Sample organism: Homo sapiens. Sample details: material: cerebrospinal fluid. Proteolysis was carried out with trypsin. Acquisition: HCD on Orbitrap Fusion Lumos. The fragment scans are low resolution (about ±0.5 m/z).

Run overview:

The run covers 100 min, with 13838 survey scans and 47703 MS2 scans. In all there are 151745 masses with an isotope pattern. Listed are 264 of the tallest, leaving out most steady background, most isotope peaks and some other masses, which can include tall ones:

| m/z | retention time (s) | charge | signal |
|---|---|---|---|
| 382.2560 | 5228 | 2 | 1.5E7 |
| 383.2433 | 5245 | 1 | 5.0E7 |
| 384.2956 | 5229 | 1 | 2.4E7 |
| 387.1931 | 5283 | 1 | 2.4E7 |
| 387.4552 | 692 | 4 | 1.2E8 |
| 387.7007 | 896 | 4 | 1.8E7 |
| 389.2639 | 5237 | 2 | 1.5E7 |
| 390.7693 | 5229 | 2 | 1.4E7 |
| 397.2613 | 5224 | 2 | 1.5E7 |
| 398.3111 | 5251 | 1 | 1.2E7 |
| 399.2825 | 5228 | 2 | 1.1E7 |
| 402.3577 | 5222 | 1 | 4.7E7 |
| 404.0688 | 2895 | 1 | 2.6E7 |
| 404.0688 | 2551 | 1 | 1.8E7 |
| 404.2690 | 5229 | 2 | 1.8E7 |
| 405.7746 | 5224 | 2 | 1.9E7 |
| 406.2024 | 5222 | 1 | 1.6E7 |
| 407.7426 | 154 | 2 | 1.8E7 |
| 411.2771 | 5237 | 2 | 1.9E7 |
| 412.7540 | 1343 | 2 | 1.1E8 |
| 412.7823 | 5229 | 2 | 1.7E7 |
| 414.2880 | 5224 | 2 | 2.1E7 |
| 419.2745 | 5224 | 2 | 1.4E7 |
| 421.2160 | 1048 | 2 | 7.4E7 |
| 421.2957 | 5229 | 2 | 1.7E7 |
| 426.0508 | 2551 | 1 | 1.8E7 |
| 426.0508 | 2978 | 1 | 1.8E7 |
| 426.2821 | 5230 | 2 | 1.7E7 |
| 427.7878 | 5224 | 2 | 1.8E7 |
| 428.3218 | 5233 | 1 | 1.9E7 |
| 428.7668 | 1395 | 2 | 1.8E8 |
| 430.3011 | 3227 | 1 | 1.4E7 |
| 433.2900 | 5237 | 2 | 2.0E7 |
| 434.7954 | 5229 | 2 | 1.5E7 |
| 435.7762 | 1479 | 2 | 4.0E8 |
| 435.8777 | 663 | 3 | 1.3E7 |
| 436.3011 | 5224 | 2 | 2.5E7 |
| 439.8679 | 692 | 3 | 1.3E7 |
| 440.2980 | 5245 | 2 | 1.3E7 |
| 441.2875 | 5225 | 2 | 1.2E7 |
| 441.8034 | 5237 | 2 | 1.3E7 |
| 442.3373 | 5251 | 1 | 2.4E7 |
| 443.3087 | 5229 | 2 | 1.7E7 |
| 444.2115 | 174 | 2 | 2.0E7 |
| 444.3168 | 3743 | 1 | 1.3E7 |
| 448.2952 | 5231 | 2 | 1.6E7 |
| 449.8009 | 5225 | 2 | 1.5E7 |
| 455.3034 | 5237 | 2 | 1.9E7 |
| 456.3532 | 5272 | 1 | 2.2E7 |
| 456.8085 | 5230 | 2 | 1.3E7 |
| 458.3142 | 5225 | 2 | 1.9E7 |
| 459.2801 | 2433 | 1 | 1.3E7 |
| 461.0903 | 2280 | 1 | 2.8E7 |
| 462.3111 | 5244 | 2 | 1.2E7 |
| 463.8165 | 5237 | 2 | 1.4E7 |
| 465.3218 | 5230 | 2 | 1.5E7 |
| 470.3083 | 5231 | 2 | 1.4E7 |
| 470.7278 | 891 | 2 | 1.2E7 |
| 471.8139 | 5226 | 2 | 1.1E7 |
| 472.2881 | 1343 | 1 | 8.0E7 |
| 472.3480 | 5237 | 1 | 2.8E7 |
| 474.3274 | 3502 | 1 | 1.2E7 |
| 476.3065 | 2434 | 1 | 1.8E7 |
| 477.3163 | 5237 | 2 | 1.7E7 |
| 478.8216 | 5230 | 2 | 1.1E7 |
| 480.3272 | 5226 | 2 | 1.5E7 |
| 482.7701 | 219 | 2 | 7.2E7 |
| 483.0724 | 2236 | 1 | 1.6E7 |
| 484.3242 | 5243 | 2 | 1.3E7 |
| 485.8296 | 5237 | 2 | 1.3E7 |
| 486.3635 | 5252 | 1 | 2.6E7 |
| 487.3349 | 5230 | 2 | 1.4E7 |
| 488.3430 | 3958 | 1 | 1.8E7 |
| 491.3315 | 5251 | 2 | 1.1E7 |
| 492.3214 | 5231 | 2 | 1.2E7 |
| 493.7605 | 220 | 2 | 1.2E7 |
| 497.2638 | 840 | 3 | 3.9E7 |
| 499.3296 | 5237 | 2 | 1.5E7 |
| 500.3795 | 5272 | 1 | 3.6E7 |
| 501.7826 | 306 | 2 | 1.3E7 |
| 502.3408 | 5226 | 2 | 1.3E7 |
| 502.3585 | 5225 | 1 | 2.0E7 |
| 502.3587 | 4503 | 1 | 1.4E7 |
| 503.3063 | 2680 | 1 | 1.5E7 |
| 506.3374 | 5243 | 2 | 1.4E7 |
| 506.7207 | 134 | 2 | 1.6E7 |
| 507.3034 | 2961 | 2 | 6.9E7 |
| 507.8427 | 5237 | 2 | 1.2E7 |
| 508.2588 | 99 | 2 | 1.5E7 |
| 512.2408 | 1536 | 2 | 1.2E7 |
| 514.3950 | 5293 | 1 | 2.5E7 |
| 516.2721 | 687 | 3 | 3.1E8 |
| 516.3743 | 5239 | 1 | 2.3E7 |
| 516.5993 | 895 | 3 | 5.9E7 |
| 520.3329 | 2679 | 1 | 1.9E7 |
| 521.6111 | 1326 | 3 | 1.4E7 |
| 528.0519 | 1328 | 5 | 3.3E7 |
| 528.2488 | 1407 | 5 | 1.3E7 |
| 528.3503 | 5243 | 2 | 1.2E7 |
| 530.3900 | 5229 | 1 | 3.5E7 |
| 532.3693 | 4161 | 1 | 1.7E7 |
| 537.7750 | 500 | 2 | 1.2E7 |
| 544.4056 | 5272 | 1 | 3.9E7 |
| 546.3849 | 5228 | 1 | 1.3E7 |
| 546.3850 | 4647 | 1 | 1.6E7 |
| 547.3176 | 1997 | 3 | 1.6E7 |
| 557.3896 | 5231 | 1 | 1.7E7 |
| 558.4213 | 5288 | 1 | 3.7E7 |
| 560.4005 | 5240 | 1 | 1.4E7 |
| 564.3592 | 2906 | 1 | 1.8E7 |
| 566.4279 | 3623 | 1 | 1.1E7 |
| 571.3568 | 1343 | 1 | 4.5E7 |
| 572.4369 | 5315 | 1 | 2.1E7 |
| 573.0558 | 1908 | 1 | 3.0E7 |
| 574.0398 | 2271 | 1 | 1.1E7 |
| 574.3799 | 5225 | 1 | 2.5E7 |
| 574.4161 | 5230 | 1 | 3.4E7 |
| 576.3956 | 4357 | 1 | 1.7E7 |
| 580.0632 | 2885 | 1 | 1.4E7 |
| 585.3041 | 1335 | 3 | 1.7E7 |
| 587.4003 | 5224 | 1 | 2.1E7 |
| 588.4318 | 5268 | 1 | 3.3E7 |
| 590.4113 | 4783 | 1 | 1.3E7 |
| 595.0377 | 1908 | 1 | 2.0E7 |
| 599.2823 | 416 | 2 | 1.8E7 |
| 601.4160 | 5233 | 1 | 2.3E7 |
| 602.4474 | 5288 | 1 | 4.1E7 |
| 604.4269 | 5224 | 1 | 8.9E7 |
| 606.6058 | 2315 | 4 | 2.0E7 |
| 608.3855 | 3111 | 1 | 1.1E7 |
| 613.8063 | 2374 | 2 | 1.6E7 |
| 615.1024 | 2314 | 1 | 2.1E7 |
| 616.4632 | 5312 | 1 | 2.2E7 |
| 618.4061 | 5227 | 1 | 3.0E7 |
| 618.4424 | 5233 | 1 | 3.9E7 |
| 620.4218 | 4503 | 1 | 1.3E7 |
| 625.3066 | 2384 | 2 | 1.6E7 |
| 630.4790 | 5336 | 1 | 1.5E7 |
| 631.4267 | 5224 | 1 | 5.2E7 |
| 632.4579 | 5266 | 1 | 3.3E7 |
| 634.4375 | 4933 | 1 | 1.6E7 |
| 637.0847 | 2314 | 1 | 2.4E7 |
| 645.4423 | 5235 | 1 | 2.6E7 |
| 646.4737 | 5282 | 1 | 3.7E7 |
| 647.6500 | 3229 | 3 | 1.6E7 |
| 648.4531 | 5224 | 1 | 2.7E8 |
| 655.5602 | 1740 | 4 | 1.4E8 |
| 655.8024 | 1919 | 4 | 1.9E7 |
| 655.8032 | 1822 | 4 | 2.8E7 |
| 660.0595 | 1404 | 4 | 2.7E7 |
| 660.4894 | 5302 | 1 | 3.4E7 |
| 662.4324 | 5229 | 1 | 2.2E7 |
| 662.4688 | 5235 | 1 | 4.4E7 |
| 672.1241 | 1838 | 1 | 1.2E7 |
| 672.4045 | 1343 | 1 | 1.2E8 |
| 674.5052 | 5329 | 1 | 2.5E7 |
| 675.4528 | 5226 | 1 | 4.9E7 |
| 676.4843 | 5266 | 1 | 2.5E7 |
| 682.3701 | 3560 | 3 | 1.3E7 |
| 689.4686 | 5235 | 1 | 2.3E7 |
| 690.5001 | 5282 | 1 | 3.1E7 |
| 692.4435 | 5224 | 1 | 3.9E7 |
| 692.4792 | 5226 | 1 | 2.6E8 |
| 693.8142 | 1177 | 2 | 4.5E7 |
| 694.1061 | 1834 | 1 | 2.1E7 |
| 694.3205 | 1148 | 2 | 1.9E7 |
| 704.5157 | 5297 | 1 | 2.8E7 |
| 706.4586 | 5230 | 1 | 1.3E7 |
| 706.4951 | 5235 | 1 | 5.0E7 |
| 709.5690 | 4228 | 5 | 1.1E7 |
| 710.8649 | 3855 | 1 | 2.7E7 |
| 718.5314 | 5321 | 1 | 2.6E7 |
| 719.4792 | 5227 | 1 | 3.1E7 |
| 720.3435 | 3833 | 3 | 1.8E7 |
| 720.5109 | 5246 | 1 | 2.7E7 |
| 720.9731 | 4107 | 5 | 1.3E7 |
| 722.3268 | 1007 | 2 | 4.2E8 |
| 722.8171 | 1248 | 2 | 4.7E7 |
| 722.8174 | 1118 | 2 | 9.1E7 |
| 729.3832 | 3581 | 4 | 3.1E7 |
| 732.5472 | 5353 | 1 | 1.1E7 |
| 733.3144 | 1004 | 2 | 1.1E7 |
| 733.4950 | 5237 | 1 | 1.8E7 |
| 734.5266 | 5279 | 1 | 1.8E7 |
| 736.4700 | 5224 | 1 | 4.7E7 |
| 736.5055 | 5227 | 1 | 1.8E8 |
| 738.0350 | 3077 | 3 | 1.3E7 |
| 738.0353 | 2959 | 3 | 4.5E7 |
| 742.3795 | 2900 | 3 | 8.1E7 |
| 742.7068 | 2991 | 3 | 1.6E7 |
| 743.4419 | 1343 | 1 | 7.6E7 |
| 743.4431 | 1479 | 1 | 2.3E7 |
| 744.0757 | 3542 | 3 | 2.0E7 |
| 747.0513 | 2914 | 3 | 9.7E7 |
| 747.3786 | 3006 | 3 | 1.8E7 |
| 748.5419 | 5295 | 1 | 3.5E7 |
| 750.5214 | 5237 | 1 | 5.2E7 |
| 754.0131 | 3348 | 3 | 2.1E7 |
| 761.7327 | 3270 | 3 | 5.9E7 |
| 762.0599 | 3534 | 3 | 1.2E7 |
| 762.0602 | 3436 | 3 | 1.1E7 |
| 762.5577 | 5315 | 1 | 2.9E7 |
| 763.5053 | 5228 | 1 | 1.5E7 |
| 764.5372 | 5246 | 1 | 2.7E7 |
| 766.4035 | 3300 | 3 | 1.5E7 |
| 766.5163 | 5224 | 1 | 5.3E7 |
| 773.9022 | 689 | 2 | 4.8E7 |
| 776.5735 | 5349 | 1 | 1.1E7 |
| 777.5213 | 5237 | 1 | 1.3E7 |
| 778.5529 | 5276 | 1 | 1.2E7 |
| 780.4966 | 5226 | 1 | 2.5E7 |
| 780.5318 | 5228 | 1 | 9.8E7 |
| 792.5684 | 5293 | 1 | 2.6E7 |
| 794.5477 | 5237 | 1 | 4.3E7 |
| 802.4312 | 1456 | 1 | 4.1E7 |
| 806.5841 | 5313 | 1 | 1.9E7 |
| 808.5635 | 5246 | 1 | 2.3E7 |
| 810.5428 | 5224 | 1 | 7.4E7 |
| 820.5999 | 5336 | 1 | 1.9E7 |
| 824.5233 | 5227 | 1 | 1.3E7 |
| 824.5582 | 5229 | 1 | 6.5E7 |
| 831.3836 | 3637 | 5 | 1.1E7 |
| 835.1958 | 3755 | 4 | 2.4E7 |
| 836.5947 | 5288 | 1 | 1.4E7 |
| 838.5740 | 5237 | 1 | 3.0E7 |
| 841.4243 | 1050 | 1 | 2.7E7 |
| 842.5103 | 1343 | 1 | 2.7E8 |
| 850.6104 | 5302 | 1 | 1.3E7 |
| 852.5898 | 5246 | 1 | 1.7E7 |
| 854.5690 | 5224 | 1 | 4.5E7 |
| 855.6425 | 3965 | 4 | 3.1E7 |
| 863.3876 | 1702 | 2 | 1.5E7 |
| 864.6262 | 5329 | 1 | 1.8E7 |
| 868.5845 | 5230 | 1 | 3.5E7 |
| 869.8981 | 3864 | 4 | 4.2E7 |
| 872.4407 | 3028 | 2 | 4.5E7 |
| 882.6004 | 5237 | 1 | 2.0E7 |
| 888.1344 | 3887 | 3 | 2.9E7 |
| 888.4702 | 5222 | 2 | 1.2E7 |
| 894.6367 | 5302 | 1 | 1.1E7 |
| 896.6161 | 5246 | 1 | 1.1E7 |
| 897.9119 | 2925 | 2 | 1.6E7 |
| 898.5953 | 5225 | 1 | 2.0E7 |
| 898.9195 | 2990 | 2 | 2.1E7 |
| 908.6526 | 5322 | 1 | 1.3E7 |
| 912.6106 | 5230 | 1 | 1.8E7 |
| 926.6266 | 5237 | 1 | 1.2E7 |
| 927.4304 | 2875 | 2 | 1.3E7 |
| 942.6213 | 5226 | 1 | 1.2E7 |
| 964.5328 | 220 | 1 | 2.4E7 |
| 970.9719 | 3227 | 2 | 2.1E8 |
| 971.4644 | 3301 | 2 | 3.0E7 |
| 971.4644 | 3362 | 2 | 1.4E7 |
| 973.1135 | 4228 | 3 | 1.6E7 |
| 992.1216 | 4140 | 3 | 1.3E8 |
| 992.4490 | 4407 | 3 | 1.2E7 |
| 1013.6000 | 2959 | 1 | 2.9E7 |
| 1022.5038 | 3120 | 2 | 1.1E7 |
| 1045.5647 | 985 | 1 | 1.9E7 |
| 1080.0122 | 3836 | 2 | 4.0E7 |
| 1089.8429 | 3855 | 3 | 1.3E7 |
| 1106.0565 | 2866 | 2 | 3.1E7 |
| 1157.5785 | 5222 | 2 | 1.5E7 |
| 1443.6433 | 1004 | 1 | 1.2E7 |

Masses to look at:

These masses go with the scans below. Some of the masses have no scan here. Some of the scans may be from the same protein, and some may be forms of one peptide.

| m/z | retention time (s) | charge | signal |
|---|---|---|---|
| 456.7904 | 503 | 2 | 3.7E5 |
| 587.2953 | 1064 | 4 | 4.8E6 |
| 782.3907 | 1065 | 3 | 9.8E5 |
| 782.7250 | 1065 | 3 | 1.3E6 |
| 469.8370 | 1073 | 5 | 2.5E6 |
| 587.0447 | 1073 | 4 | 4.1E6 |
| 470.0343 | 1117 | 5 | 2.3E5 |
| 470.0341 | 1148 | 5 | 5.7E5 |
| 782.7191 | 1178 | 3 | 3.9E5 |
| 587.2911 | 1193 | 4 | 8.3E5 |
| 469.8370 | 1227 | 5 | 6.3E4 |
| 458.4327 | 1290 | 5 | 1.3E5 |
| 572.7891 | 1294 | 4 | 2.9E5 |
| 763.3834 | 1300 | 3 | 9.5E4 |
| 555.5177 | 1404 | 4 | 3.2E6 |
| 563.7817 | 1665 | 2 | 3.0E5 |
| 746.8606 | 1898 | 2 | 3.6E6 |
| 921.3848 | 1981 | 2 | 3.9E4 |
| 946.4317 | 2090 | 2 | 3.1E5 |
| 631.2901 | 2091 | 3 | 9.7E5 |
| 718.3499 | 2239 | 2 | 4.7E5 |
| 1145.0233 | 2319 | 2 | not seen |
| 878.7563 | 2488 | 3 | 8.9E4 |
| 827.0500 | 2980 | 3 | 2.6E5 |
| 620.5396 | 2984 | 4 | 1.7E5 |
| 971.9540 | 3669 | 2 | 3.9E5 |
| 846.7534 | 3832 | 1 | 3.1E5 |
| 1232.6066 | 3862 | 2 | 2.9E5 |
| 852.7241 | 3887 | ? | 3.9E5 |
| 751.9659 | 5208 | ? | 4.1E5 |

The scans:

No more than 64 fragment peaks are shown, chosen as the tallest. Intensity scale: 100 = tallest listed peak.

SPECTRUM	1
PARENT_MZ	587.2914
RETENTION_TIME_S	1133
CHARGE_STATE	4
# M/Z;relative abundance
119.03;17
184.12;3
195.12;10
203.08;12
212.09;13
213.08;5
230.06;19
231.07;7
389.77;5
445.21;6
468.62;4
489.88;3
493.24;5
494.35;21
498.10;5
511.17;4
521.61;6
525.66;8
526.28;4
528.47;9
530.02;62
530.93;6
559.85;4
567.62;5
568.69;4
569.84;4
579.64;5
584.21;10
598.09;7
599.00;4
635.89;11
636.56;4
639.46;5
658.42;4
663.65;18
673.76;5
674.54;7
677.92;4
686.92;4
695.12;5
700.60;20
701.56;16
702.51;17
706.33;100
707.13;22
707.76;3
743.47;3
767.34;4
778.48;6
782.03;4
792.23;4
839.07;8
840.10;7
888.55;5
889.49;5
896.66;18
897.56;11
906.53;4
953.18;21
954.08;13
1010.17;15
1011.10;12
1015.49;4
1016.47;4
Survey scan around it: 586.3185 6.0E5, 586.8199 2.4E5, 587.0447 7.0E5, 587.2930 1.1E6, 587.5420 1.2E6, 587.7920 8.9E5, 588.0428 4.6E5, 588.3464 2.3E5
Fragment ions: 778.48 [y6], 906.53 [y7], 782.03 [y12²⁺], 839.07 [y13²⁺], 896.66 [y14²⁺], 953.18 [y15²⁺], 635.89 [y15³⁺], 706.33 [y17³⁺], 230.06 [b2], 663.65 [b11²⁺], 212.09 [b2-H2O], 767.34 [b7-NH3]
ID: TQPN[Deamidated]LDNC[Carbamidomethyl]PFHDQPHLKRK
Conf.: tentative
Other candidates: TQPNLDN[Deamidated]C[Carbamidomethyl]PFHDQPHLKRK, doubtful; TQ[Deamidated]PNLDNC[Carbamidomethyl]PFHDQPHLKRK, doubtful
The fragments leave the site open.

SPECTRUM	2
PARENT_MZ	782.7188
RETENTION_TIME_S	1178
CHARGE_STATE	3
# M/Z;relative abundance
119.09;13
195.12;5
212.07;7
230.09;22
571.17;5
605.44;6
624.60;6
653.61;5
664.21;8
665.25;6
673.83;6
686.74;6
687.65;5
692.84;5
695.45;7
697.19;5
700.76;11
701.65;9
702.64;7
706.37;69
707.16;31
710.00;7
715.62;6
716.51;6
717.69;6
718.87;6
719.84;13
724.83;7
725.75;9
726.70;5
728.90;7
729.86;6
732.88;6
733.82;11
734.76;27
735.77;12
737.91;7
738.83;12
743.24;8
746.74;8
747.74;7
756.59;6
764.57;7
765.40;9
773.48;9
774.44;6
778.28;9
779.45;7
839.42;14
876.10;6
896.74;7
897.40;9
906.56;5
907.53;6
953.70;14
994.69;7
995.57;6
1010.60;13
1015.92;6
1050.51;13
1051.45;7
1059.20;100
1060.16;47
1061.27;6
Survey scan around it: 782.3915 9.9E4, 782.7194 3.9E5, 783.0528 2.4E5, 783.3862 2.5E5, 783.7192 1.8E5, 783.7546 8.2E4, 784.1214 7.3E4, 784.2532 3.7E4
Fragment ions: 778.28 [y6], 907.53 [y7], 839.42 [y13²⁺], 897.40 [y14²⁺], 953.70 [y15²⁺], 1010.60 [y16²⁺], 1059.20 [y17²⁺], 706.37 [y17³⁺], 230.09 [b2], 773.48 [y12-H2O²⁺], 212.07 [b2-H2O], 765.40 [b7-H2O], 1050.51 [y17-NH3²⁺ or y17-H2O²⁺]
ID: TQPNLDNC[Carbamidomethyl]PFHDQ[Deamidated]PHLKRK
Conf.: tentative
Other candidates: TQPNLDN[Deamidated]C[Carbamidomethyl]PFHDQPHLKRK, doubtful
The fragments leave the site open.

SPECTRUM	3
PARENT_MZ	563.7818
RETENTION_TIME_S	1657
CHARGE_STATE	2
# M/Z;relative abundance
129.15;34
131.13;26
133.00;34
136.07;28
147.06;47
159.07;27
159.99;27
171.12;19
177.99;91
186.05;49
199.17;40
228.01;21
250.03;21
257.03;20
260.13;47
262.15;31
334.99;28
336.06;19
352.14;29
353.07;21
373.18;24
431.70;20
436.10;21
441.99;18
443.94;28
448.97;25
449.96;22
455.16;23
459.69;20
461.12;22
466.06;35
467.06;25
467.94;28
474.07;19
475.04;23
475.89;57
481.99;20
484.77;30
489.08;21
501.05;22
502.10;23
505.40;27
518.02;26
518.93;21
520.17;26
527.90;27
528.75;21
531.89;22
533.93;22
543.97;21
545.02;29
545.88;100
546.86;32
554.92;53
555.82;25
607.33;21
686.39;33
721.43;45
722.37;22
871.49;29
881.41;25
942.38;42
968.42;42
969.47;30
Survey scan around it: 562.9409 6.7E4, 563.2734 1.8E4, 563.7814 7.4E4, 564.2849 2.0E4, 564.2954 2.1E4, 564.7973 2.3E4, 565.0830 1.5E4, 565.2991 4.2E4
Fragment ions: 147.06 [y1], 260.13 [y2], 373.18 [y3], 607.33 [y5], 721.43 [y6], 881.41 [y7], 968.42 [y8], 484.77 [y8²⁺], 159.07 [b2], 129.15 [y1-H2O], 228.01 [b3-H2O], 502.10 [b5-H2O], 131.13 [a2], 520.17 [b5 or y4], 554.92 [precursor-H2O²⁺], 722.37 [y6 iso1], 969.47 [y8 iso1]
ID: GTSC[Carbamidomethyl]NSFLLK
Conf.: confident
Other candidates: none in contention

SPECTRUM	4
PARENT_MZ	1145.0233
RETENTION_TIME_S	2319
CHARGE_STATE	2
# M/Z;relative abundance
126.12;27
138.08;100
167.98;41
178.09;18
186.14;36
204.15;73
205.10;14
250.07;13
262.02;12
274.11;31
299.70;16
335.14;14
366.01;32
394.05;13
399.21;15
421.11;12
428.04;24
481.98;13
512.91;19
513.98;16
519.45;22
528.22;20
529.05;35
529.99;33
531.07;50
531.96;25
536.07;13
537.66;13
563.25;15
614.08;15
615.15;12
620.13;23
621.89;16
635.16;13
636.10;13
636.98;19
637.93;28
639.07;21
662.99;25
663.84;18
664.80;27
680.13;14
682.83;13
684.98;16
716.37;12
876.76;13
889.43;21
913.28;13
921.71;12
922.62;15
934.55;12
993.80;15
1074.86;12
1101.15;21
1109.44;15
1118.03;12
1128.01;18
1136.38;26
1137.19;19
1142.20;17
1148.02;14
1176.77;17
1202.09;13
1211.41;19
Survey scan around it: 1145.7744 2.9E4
Fragment ions: -
ID: no reliable match

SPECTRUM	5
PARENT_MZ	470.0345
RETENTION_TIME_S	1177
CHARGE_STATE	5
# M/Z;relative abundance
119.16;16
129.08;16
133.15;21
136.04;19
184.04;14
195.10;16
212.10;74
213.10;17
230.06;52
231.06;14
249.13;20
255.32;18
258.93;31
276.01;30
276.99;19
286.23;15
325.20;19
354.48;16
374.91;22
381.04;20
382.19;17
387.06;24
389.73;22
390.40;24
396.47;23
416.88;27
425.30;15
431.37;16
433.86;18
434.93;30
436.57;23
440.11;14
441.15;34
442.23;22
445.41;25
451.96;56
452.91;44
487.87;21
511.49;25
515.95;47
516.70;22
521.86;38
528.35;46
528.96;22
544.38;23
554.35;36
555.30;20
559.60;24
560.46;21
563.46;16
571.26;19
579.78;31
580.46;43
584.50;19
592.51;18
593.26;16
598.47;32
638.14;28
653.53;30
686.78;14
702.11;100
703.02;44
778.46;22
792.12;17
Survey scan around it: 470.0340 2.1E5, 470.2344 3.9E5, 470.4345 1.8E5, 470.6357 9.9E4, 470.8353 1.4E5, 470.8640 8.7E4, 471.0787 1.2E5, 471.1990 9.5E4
Fragment ions: 431.37 [y3], 544.38 [y4], 778.46 [y6], 579.78 [y9²⁺], 653.53 [y10²⁺], 702.11 [y11²⁺], 230.06 [b2], 129.08 [y1-H2O], 286.23 [y2-NH3], 212.10 [b2-H2O]
ID: TQPN[Deamidated]LDNC[Carbamidomethyl]PFHDQPHLKRK
Conf.: tentative
Other candidates: TQPNLDN[Deamidated]C[Carbamidomethyl]PFHDQPHLKRK, doubtful; TQPNLDNC[Carbamidomethyl]PFHDQ[Deamidated]PHLKRK, doubtful; TQ[Deamidated]PNLDNC[Carbamidomethyl]PFHDQPHLKRK, doubtful
The fragments leave the site open.

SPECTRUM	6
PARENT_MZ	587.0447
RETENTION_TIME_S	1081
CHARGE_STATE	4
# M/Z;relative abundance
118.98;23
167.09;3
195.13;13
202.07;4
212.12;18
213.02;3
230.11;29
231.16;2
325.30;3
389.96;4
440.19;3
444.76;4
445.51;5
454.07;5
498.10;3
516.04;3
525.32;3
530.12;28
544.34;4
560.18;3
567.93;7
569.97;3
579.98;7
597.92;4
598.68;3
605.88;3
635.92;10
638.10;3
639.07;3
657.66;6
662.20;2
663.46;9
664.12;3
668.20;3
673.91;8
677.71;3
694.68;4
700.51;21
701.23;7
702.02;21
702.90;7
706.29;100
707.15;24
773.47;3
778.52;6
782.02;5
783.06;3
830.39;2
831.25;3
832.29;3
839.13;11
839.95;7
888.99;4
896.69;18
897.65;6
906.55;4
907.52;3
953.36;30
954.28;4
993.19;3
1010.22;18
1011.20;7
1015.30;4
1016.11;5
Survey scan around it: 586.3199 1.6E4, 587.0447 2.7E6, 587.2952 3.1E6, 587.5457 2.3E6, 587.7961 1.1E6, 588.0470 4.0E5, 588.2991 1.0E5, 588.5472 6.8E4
Fragment ions: 544.34 [y4], 778.52 [y6], 906.55 [y7], 579.98 [y9²⁺], 702.02 [y11²⁺], 782.02 [y12²⁺], 839.13 [y13²⁺], 896.69 [y14²⁺], 953.36 [y15²⁺], 635.92 [y15³⁺], 1010.22 [y16²⁺], 673.91 [y16³⁺], 706.29 [y17³⁺], 230.11 [b2], 212.12 [b2-H2O], 202.07 [a2], 907.52 [y7 iso1]
ID: TQPNLDNC[Carbamidomethyl]PFHDQPHLKRK
Conf.: confident
Other candidates: none in contention

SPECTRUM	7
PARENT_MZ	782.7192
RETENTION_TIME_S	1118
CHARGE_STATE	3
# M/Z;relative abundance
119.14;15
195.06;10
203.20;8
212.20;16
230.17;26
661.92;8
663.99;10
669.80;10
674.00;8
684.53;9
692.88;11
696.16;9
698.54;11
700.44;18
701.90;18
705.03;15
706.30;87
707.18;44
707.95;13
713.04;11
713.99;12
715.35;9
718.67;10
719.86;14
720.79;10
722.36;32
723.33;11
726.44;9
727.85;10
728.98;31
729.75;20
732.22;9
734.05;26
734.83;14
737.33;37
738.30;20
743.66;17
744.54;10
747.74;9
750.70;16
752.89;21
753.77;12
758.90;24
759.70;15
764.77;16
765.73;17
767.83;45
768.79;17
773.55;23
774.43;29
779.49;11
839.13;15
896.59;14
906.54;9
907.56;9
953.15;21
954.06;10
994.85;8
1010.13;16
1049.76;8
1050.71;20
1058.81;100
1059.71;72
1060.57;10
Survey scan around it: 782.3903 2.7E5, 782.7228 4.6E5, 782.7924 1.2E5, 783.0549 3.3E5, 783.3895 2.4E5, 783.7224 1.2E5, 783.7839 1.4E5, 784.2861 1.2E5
Fragment ions: 906.54 [y7], 701.90 [y11²⁺], 839.13 [y13²⁺], 896.59 [y14²⁺], 953.15 [y15²⁺], 1058.81 [y17²⁺], 706.30 [y17³⁺], 230.17 [b2]
ID: TQPN[Deamidated]LDNC[Carbamidomethyl]PFHDQPHLKRK
Conf.: tentative
Other candidates: TQPNLDN[Deamidated]C[Carbamidomethyl]PFHDQPHLKRK, doubtful
The fragments leave the site open.

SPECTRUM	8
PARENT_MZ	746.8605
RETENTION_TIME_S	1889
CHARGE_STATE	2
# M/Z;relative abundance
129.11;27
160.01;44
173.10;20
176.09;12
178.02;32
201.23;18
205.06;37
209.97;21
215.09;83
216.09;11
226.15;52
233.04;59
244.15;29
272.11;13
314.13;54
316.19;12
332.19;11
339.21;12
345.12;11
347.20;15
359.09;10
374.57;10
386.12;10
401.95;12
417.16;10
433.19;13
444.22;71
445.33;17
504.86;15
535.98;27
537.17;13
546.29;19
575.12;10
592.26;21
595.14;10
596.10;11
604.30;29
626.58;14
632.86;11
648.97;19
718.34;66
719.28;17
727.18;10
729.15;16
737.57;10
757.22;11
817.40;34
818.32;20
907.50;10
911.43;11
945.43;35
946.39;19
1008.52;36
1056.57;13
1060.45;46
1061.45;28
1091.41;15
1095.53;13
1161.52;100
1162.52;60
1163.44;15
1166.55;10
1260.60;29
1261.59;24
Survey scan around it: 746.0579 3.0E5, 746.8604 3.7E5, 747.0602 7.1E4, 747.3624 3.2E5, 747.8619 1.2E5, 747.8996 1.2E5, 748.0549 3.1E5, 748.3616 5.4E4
Fragment ions: 347.20 [y3], 444.22 [y4], 604.30 [y5], 718.34 [y6], 817.40 [y7], 945.43 [y8], 1060.45 [y9], 1161.52 [y10], 1260.60 [y11], 233.04 [b2], 332.19 [b3], 433.19 [b4], 215.09 [b2-H2O], 314.13 [b3-H2O], 757.22 [b7-H2O], 205.06 [a2], 445.33 [y4 iso1], 719.28 [y6 iso1], 818.32 [y7 iso1], 946.39 [y8 iso1], 1061.45 [y9 iso1], 1162.52 [y10 iso1], 1261.59 [y11 iso1]
ID: MTVTDQVNC[Carbamidomethyl]PKLS
Conf.: confident
Other candidates: none in contention

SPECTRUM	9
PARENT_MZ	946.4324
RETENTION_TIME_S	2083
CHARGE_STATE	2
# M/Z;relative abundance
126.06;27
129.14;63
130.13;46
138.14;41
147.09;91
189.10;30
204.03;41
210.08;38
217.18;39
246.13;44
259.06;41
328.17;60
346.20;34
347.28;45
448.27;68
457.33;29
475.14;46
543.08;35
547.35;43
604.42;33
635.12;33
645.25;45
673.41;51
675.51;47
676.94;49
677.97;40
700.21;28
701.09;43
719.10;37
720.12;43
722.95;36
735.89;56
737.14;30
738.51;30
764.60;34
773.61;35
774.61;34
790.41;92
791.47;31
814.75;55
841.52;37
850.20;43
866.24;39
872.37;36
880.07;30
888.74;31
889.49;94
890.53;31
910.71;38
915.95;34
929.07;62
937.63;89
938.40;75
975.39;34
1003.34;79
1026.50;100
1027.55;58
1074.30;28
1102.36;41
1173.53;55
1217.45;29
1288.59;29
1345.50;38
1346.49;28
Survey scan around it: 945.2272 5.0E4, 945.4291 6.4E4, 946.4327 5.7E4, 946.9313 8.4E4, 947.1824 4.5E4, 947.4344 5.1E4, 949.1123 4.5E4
Fragment ions: 147.09 [y1], 246.13 [y2], 347.28 [y3], 448.27 [y4], 547.35 [y5], 675.51 [y6], 790.41 [y7], 889.49 [y8], 1026.50 [y9], 1173.53 [y10], 1288.59 [y11], 217.18 [b2], 346.20 [b3], 475.14 [b4], 719.10 [b6], 866.24 [b7], 1003.34 [b8], 1102.36 [b9], 1217.45 [b10], 1345.50 [b11], 700.21 [y12-H2O²⁺], 457.33 [b4-H2O], 189.10 [a2], 937.63 [precursor-H2O²⁺], 791.47 [y7 iso1], 890.53 [y8 iso1], 1027.55 [y9 iso1], 1346.49 [b11 iso1]
ID: DTEEEDFHVDQVTTVK
Conf.: confident
Other candidates: none in contention

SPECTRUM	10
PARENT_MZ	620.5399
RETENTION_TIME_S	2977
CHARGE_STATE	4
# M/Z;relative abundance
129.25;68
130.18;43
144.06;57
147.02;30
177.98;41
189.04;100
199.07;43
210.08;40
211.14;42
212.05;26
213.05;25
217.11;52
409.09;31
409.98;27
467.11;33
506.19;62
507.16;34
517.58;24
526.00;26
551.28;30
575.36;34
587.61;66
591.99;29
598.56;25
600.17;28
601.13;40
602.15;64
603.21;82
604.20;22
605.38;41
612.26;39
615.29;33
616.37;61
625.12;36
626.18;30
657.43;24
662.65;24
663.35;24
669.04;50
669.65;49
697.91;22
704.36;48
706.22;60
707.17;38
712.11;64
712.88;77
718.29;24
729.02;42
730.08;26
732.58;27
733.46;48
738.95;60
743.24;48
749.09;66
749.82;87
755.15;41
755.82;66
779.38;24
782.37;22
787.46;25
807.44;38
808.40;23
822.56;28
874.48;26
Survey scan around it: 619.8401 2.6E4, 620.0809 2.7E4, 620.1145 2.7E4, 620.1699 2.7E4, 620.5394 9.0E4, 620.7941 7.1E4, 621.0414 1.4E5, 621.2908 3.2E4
Fragment ions: 147.02 [y1], 409.09 [y3], 506.19 [y4], 605.38 [y5], 733.46 [y6], 738.95 [y13²⁺], 807.44 [y14²⁺], 217.11 [b2], 600.17 [b10-H2O²⁺], 189.04 [a2], 616.37 [precursor-H2O⁴⁺]
ID: DTEEEDFHVDQ[Deamidated]VTTVKVPMMK
Conf.: fairly confident
Other candidates: none in contention

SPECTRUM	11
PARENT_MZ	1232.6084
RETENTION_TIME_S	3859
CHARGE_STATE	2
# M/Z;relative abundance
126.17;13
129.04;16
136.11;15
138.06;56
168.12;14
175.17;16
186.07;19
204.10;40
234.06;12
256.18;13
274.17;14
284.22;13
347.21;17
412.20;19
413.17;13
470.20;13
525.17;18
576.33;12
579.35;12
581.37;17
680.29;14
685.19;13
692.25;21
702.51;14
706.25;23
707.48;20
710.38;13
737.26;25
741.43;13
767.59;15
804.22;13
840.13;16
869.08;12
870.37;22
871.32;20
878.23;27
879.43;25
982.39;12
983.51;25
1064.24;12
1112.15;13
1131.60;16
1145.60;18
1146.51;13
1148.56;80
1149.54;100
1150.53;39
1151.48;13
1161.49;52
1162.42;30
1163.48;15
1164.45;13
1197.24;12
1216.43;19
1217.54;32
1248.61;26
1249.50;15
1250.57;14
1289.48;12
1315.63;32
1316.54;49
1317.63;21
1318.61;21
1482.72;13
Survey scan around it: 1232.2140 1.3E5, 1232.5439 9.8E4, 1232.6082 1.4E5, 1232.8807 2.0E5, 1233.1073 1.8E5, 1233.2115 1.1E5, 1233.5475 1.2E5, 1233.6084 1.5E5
Fragment ions: 234.06 [y2], 579.35 [y5], 680.29 [y6], 737.26 [y7], 1148.56 [y10], 1318.61 [y12], 870.37 [b7], 983.51 [b8], 1217.54 [b10], 1316.54 [b11], 129.04 [y1-H2O], 1131.60 [y10-NH3], 576.33 [b5-H2O], 347.21 [y3 or b3], 741.43 [b6 or y13²⁺], 136.11 [imm Y], 1317.63 [b11 iso1]
ID: KAFC[Carbamidomethyl]SFQ[Deamidated]IYAVPWQGTMTLSK
Conf.: leaning
Other candidates: KAFC[Carbamidomethyl]SFQIYAVPWQ[Deamidated]GTMTLSK, doubtful
The fragments leave the site open.

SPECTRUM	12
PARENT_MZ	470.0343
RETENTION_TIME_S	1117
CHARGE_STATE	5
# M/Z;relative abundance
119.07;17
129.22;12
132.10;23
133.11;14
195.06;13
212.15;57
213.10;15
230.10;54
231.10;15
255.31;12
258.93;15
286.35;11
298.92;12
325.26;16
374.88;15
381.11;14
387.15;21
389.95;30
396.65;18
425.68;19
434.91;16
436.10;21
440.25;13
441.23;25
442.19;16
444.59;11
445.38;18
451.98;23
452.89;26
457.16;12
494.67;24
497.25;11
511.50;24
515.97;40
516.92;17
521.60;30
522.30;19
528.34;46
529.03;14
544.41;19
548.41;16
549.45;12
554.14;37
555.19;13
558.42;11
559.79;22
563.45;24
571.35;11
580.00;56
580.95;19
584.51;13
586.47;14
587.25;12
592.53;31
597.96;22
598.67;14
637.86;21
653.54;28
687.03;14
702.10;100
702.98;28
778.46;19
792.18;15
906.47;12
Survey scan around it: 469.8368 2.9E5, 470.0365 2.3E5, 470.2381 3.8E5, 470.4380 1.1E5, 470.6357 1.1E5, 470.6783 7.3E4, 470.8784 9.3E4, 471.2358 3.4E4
Compared with scan 6, the neutral mass is about 0.99 Da heavier. Shared peaks include that scan's b2, y4, y6, y7, y9²⁺ and y11²⁺.
Fragment ions: 544.41 [y4], 778.46 [y6], 389.95 [y6²⁺], 906.47 [y7], 580.00 [y9²⁺], 653.54 [y10²⁺], 702.10 [y11²⁺], 230.10 [b2], 212.15 [b2-H2O], 521.60 [b9²⁺ or y12³⁺]
ID: TQPN[Deamidated]LDNC[Carbamidomethyl]PFHDQPHLKRK
Conf.: tentative
Other candidates: TQPNLDN[Deamidated]C[Carbamidomethyl]PFHDQPHLKRK, doubtful; TQ[Deamidated]PNLDNC[Carbamidomethyl]PFHDQPHLKRK, doubtful
The fragments leave the site open.

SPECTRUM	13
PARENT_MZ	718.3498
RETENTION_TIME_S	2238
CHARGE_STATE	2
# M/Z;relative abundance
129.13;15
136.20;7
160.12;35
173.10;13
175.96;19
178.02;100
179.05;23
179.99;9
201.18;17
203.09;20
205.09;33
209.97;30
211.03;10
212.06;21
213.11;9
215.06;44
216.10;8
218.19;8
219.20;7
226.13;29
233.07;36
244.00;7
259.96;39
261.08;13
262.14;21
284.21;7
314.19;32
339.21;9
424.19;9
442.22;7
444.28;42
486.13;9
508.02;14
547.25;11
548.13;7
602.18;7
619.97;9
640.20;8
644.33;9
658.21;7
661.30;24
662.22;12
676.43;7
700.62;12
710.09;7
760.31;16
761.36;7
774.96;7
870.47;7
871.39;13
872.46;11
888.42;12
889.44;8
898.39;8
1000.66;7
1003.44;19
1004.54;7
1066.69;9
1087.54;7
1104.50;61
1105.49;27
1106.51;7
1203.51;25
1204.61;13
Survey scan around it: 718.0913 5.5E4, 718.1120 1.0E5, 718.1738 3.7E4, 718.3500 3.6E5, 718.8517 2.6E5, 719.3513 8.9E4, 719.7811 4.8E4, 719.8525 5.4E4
Against scan 8, the neutral mass is about 57.02 Da lighter. The peaks in common include scan 8's b2 and y4. Shifted by that mass: scan 8's y5 to 547.25, y6 to 661.30, y7 to 760.31, y8 to 888.42, y9 to 1003.44.
Fragment ions: 444.28 [y4], 547.25 [y5], 661.30 [y6], 760.31 [y7], 888.42 [y8], 1003.44 [y9], 1104.50 [y10], 1203.51 [y11], 602.18 [y11²⁺], 233.07 [b2], 676.43 [b6], 201.18 [y2-H2O], 870.47 [y8-H2O], 1087.54 [y10-NH3], 215.06 [b2-H2O], 314.19 [b3-H2O], 658.21 [b6-H2O], 205.09 [a2], 871.39 [b8-H2O or y8-NH3], 662.22 [y6 iso1], 761.36 [y7 iso1], 1004.54 [y9 iso1], 1105.49 [y10 iso1], 1204.61 [y11 iso1]
ID: MTVTDQVNCPKLS
Conf.: confident
Other candidates: none in contention

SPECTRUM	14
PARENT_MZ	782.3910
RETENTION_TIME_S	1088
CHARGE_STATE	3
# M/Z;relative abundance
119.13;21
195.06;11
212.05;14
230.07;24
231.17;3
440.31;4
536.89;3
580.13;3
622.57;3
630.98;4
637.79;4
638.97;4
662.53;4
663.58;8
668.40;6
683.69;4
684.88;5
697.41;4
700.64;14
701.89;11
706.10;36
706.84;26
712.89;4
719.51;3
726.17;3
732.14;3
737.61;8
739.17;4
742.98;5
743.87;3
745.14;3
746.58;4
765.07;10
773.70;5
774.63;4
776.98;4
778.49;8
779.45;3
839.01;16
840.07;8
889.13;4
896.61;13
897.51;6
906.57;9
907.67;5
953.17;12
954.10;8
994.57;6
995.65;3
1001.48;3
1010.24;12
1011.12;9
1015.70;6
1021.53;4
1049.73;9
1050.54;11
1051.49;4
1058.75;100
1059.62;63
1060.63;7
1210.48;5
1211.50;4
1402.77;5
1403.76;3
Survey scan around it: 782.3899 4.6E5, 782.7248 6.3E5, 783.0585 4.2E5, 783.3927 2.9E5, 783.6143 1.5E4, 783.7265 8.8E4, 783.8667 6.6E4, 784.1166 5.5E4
Same neutral mass as scan 6, at another charge and at about the same time. Shared peaks include that scan's y6, y7, y9²⁺, y13²⁺, y14²⁺, y15²⁺, y16²⁺ and y17³⁺.
Fragment ions: 778.49 [y6], 906.57 [y7], 1021.53 [y8], 580.13 [y9²⁺], 1402.77 [y11], 839.01 [y13²⁺], 896.61 [y14²⁺], 953.17 [y15²⁺], 1010.24 [y16²⁺], 1058.75 [y17²⁺], 706.10 [y17³⁺], 230.07 [b2], 1049.73 [y17-H2O²⁺], 212.05 [b2-H2O], 779.45 [y6 iso1], 907.67 [y7 iso1], 1403.76 [y11 iso1]
ID: TQPNLDNC[Carbamidomethyl]PFHDQPHLKRK
Conf.: confident
Other candidates: none in contention

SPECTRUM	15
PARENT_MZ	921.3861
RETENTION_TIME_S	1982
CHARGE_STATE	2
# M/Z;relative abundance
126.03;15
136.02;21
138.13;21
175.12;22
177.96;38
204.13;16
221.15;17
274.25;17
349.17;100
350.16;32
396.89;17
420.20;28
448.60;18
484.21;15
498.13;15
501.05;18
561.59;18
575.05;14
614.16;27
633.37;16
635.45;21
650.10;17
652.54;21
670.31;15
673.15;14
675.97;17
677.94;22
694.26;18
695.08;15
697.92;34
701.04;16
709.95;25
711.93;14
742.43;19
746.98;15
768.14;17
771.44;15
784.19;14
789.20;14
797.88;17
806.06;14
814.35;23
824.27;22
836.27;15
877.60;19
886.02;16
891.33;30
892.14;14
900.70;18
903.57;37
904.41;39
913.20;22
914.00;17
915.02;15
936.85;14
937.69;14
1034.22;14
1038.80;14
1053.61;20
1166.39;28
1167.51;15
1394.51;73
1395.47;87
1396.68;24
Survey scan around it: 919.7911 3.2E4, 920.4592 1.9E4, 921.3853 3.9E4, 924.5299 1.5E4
Fragment ions: 175.12 [y1], 274.25 [y2], 891.33 [y8], 1166.39 [y10], 1394.51 [y12], 697.92 [y12²⁺], 221.15 [b2], 349.17 [b3], 836.27 [b7], 420.20 [a4], 350.16 [b3 iso1], 892.14 [y8 iso1], 1167.51 [y10 iso1]
ID: YGQVPMC[Carbamidomethyl]DAGEQ[Deamidated]C[Carbamidomethyl]AVR
Conf.: tentative
Other candidates: none in contention

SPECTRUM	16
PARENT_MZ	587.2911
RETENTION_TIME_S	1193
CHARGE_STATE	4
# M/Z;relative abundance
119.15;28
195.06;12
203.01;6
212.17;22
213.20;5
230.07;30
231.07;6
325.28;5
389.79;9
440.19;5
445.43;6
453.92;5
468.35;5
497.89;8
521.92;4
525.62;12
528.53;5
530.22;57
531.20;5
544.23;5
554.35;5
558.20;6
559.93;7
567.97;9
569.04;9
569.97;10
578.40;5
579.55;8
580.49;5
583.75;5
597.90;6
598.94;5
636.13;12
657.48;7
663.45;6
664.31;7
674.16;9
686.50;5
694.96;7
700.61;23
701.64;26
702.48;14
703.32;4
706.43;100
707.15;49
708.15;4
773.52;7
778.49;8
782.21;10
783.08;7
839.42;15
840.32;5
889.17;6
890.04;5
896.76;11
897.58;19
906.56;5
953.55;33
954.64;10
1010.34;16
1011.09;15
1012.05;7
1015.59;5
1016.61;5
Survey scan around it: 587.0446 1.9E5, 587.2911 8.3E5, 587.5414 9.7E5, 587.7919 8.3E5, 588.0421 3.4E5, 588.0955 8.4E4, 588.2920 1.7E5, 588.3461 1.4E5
Fragment ions: 778.49 [y6], 389.79 [y6²⁺], 906.56 [y7], 453.92 [y7²⁺], 782.21 [y12²⁺], 839.42 [y13²⁺], 896.76 [y14²⁺], 953.55 [y15²⁺], 636.13 [y15³⁺], 1010.34 [y16²⁺], 674.16 [y16³⁺], 706.43 [y17³⁺], 230.07 [b2], 554.35 [b5], 212.17 [b2-H2O]
ID: TQPNLDN[Deamidated]C[Carbamidomethyl]PFHDQPHLKRK
Conf.: tentative
Other candidates: TQPNLDNC[Carbamidomethyl]PFHDQ[Deamidated]PHLKRK, doubtful
The fragments leave the site open.

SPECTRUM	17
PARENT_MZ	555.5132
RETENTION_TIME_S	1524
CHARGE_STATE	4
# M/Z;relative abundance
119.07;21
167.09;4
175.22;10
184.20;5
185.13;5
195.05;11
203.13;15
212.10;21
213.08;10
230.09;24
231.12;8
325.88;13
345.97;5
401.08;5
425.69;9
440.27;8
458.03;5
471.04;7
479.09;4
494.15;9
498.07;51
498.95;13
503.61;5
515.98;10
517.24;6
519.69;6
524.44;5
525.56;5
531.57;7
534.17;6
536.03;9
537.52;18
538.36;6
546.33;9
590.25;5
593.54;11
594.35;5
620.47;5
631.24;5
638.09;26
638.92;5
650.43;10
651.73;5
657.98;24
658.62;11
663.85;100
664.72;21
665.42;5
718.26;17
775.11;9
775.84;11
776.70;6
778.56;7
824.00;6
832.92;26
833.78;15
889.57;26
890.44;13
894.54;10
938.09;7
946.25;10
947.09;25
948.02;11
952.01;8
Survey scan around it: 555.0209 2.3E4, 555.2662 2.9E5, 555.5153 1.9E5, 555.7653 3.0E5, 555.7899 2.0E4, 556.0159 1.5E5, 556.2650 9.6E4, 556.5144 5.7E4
Compared with scan 6, the neutral mass is about 126.13 Da lighter. Shared peaks include that scan's b2. Shifted by that mass, divided by the ion's charge: scan 6's y13²⁺ to 775.84 (y12²⁺ here), y15³⁺ to 593.54 (y14³⁺ here), y16²⁺ to 947.09 (y15²⁺ here).
Fragment ions: 175.22 [y1], 650.43 [y5], 325.88 [y5²⁺], 894.54 [y7], 718.26 [y11²⁺], 775.84 [y12²⁺], 832.92 [y13²⁺], 889.57 [y14²⁺], 593.54 [y14³⁺], 947.09 [y15²⁺], 230.09 [b2], 212.10 [b2-H2O]
ID: TQPN[Deamidated]LDNC[Carbamidomethyl]PFHDQ[Deamidated]PHLKR
Conf.: tentative
Other candidates: TQPNLDN[Deamidated]C[Carbamidomethyl]PFHDQ[Deamidated]PHLKR, doubtful; TQPN[Deamidated]LDN[Deamidated]C[Carbamidomethyl]PFHDQPHLKR, doubtful
The fragments leave the site open.

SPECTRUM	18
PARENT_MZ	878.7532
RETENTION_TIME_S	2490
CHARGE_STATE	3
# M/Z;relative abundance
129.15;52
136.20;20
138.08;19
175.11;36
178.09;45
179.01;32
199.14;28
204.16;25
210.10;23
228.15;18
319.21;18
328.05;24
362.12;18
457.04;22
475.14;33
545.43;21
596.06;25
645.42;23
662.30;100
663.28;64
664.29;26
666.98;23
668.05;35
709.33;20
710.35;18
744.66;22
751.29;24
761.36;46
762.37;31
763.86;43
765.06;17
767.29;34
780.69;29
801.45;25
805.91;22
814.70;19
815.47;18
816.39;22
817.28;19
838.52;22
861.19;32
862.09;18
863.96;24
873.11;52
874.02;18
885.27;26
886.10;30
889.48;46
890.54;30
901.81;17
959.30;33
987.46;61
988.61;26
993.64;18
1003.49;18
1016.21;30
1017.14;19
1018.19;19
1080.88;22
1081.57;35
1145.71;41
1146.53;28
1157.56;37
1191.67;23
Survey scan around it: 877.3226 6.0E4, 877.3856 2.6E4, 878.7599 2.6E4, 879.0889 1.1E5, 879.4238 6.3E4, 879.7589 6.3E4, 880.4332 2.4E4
Fragment ions: 175.11 [y1], 662.30 [y5], 761.36 [y6], 889.48 [y7], 545.43 [y9²⁺], 596.06 [y10²⁺], 645.42 [y11²⁺], 709.33 [y12²⁺], 767.29 [y13²⁺], 816.39 [y14²⁺], 885.27 [y15²⁺], 1016.21 [y17²⁺], 1080.88 [y18²⁺], 763.86 [y19³⁺], 475.14 [b4], 199.14 [b2-H2O], 328.05 [b3-H2O], 457.04 [b4-H2O], 1157.56 [b20-H2O²⁺], 890.54 [y7 iso1]
ID: DTEEEDFHVDQVTTVKVPMMKR
Conf.: confident
Other candidates: none in contention

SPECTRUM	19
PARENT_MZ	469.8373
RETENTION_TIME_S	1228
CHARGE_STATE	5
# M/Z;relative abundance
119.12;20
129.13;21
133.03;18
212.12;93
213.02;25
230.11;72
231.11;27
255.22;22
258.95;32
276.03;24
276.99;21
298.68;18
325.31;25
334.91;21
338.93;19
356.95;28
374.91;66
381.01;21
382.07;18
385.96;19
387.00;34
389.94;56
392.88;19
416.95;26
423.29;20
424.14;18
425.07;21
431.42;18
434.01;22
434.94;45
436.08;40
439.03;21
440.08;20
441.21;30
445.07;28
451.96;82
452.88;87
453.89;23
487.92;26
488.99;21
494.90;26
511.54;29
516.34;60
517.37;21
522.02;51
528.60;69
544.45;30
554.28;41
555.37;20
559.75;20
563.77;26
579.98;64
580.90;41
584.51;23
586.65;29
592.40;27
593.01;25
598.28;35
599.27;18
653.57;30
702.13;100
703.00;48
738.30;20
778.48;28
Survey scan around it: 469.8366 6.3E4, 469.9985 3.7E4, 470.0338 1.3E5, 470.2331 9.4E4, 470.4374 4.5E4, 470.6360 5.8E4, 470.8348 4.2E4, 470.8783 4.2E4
The same neutral mass as scan 6, in a different charge state, but 2 min later. The peaks in common include scan 6's b2, y4, y6, y9²⁺ and y11²⁺.
Fragment ions: 431.42 [y3], 544.45 [y4], 778.48 [y6], 389.94 [y6²⁺], 579.98 [y9²⁺], 387.00 [y9³⁺], 653.57 [y10²⁺], 702.13 [y11²⁺], 598.28 [y14³⁺], 230.11 [b2], 441.21 [b4], 554.28 [b5], 129.13 [y1-H2O], 423.29 [b4-H2O], 555.37 [b5 iso1]
ID: TQPNLDNC[Carbamidomethyl]PFHDQPHLKRK
Conf.: confident
Other candidates: none in contention

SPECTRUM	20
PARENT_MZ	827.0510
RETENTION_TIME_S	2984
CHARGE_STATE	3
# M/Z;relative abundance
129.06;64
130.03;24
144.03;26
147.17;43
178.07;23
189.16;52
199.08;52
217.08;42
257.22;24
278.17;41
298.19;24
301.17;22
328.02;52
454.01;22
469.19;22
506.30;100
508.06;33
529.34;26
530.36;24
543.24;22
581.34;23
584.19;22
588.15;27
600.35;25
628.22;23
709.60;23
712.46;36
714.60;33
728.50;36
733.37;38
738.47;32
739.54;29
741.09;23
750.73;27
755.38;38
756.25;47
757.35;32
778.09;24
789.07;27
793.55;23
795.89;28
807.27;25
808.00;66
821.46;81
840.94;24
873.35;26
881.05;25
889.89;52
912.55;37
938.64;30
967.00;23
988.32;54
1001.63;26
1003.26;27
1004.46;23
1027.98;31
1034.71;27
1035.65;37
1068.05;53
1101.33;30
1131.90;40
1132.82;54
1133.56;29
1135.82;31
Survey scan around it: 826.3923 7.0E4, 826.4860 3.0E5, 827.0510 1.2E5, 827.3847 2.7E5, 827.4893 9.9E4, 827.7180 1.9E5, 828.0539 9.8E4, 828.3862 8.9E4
Same neutral mass as scan 10, at another charge and at about the same time. The peaks in common include that scan's b2, y1, y4, y6 and y14²⁺.
Fragment ions: 147.17 [y1], 278.17 [y2], 506.30 [y4], 733.37 [y6], 1034.71 [y9], 1133.56 [y10], 807.27 [y14²⁺], 881.05 [y15²⁺], 938.64 [y16²⁺], 1131.90 [y19²⁺], 755.38 [y19³⁺], 789.07 [y20³⁺], 217.08 [b2], 1101.33 [b19²⁺], 129.06 [y1-H2O], 199.08 [b2-H2O], 600.35 [b10-H2O²⁺], 189.16 [a2], 1003.26 [y17²⁺ or b8], 821.46 [precursor-H2O³⁺]
ID: DTEEEDFHVDQ[Deamidated]VTTVKVPMMK
Conf.: leaning
Other candidates: none in contention

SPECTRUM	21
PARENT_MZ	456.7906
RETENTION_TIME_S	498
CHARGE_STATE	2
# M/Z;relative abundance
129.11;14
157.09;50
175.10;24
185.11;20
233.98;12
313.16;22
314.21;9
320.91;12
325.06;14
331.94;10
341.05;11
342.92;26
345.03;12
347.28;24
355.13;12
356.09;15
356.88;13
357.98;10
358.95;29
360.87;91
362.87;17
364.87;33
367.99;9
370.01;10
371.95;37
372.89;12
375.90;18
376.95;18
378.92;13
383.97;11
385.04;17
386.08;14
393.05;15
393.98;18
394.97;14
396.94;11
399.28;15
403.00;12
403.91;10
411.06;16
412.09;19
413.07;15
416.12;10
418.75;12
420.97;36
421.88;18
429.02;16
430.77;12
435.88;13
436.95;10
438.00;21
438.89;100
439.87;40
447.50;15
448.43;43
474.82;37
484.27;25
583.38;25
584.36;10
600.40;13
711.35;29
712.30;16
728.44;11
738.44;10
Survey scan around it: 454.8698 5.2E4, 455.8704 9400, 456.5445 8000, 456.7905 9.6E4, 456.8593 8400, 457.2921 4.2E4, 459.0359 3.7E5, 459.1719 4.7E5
Fragment ions: 175.10 [y1], 600.40 [y5], 728.44 [y6], 364.87 [y6²⁺], 185.11 [b2], 313.16 [b3], 412.09 [b4], 738.44 [b7], 157.09 [a2]
ID: ALQVVRAR
Conf.: fairly confident
Other candidates: none in contention

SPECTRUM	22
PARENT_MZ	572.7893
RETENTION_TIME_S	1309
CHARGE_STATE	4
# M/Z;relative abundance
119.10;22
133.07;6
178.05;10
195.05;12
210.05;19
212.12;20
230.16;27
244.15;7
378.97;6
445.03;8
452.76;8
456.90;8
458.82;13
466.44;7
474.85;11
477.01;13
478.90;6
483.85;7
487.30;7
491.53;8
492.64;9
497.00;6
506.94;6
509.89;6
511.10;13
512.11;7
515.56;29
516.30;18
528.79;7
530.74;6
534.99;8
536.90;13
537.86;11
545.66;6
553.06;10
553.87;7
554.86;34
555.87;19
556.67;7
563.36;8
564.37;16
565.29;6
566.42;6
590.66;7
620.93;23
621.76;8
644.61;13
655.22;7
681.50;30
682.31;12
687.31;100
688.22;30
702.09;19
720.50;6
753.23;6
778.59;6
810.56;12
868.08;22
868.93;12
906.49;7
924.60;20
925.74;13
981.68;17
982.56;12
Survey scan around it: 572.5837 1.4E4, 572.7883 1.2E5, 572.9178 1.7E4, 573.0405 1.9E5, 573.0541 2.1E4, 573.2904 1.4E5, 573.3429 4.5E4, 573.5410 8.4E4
Compared with scan 6, the neutral mass is about 57.02 Da lighter. Shared peaks include scan 6's b2, y6, y7 and y11²⁺. Shifted by that mass, divided by the ion's charge: that scan's y13²⁺ to 810.56, y14²⁺ to 868.08, y15²⁺ to 924.60, y16²⁺ to 981.68, y17³⁺ to 687.31.
Fragment ions: 681.50 [y5], 778.59 [y6], 906.49 [y7], 702.09 [y11²⁺], 810.56 [y13²⁺], 868.08 [y14²⁺], 924.60 [y15²⁺], 981.68 [y16²⁺], 687.31 [y17³⁺], 230.16 [b2], 492.64 [b9²⁺], 212.12 [b2-H2O], 682.31 [y5 iso1]
ID: TQPNLDNCPFHDQPHLKRK
Conf.: confident
Other candidates: none in contention

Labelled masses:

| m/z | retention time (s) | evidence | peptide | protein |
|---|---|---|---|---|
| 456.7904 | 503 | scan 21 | ALQVVRAR | CST3 |
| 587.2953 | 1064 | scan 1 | TQPN[Deamidated]LDNC[Carbamidomethyl]PFHDQPHLKRK (site uncertain) | CST3 |
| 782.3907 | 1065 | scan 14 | TQPNLDNC[Carbamidomethyl]PFHDQPHLKRK | CST3 |
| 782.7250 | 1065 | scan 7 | TQPN[Deamidated]LDNC[Carbamidomethyl]PFHDQPHLKRK (only a guess) | CST3, if the peptide is right |
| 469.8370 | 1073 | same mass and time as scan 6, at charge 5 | TQPNLDNC[Carbamidomethyl]PFHDQPHLKRK | CST3 |
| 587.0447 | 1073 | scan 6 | TQPNLDNC[Carbamidomethyl]PFHDQPHLKRK | CST3 |
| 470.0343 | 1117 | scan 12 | TQPN[Deamidated]LDNC[Carbamidomethyl]PFHDQPHLKRK (site uncertain) | CST3 |
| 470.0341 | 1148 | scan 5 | TQPN[Deamidated]LDNC[Carbamidomethyl]PFHDQPHLKRK (site uncertain) | CST3 |
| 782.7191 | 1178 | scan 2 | TQPNLDNC[Carbamidomethyl]PFHDQ[Deamidated]PHLKRK (only a guess) | CST3, if the peptide is right |
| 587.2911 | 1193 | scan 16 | TQPNLDN[Deamidated]C[Carbamidomethyl]PFHDQPHLKRK (site uncertain) | CST3 |
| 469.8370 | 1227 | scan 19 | TQPNLDNC[Carbamidomethyl]PFHDQPHLKRK | CST3 |
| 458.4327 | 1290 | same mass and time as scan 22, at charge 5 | TQPNLDNCPFHDQPHLKRK | CST3 |
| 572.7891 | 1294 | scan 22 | TQPNLDNCPFHDQPHLKRK | CST3 |
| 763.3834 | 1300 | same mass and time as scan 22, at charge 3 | TQPNLDNCPFHDQPHLKRK | CST3 |
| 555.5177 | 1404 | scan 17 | TQPN[Deamidated]LDNC[Carbamidomethyl]PFHDQ[Deamidated]PHLKR (site uncertain) | CST3 |
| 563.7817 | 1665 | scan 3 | GTSC[Carbamidomethyl]NSFLLK | CARTPT |
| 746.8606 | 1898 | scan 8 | MTVTDQVNC[Carbamidomethyl]PKLS | APOD |
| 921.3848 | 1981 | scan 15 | YGQVPMC[Carbamidomethyl]DAGEQ[Deamidated]C[Carbamidomethyl]AVR (uncertain) | CARTPT, if the peptide is right |
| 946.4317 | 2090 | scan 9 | DTEEEDFHVDQVTTVK | SERPINA1 |
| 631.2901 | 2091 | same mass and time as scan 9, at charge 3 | DTEEEDFHVDQVTTVK | SERPINA1 |
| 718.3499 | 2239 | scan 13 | MTVTDQVNCPKLS | APOD |
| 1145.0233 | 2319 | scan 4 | not assigned | - |
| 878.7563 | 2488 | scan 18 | DTEEEDFHVDQVTTVKVPMMKR | SERPINA1 |
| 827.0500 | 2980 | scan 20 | DTEEEDFHVDQ[Deamidated]VTTVKVPMMK (uncertain) | SERPINA1, if the peptide is right |
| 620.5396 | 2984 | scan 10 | DTEEEDFHVDQ[Deamidated]VTTVKVPMMK | SERPINA1 |
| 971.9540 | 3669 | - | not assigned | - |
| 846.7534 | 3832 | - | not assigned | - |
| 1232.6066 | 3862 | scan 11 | KAFC[Carbamidomethyl]SFQ[Deamidated]IYAVPWQGTMTLSK (site uncertain) | CST3 |
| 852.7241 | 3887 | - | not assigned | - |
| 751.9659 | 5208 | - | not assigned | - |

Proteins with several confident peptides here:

- Scans 1, 5, 6, 11, 12, 14, 16, 17, 19, 21 and 22: 4 peptides of Cystatin-C (CST3, P01034). These scans cover residues 72-79 and 102-140 of its 146 residues. Scans 2 and 7 may belong here too.
- Scans 9, 10 and 18: 3 peptides of Alpha-1-antitrypsin (SERPINA1, P01009). These scans cover residues 226-247 of its 418 residues. Scan 20 may belong here too.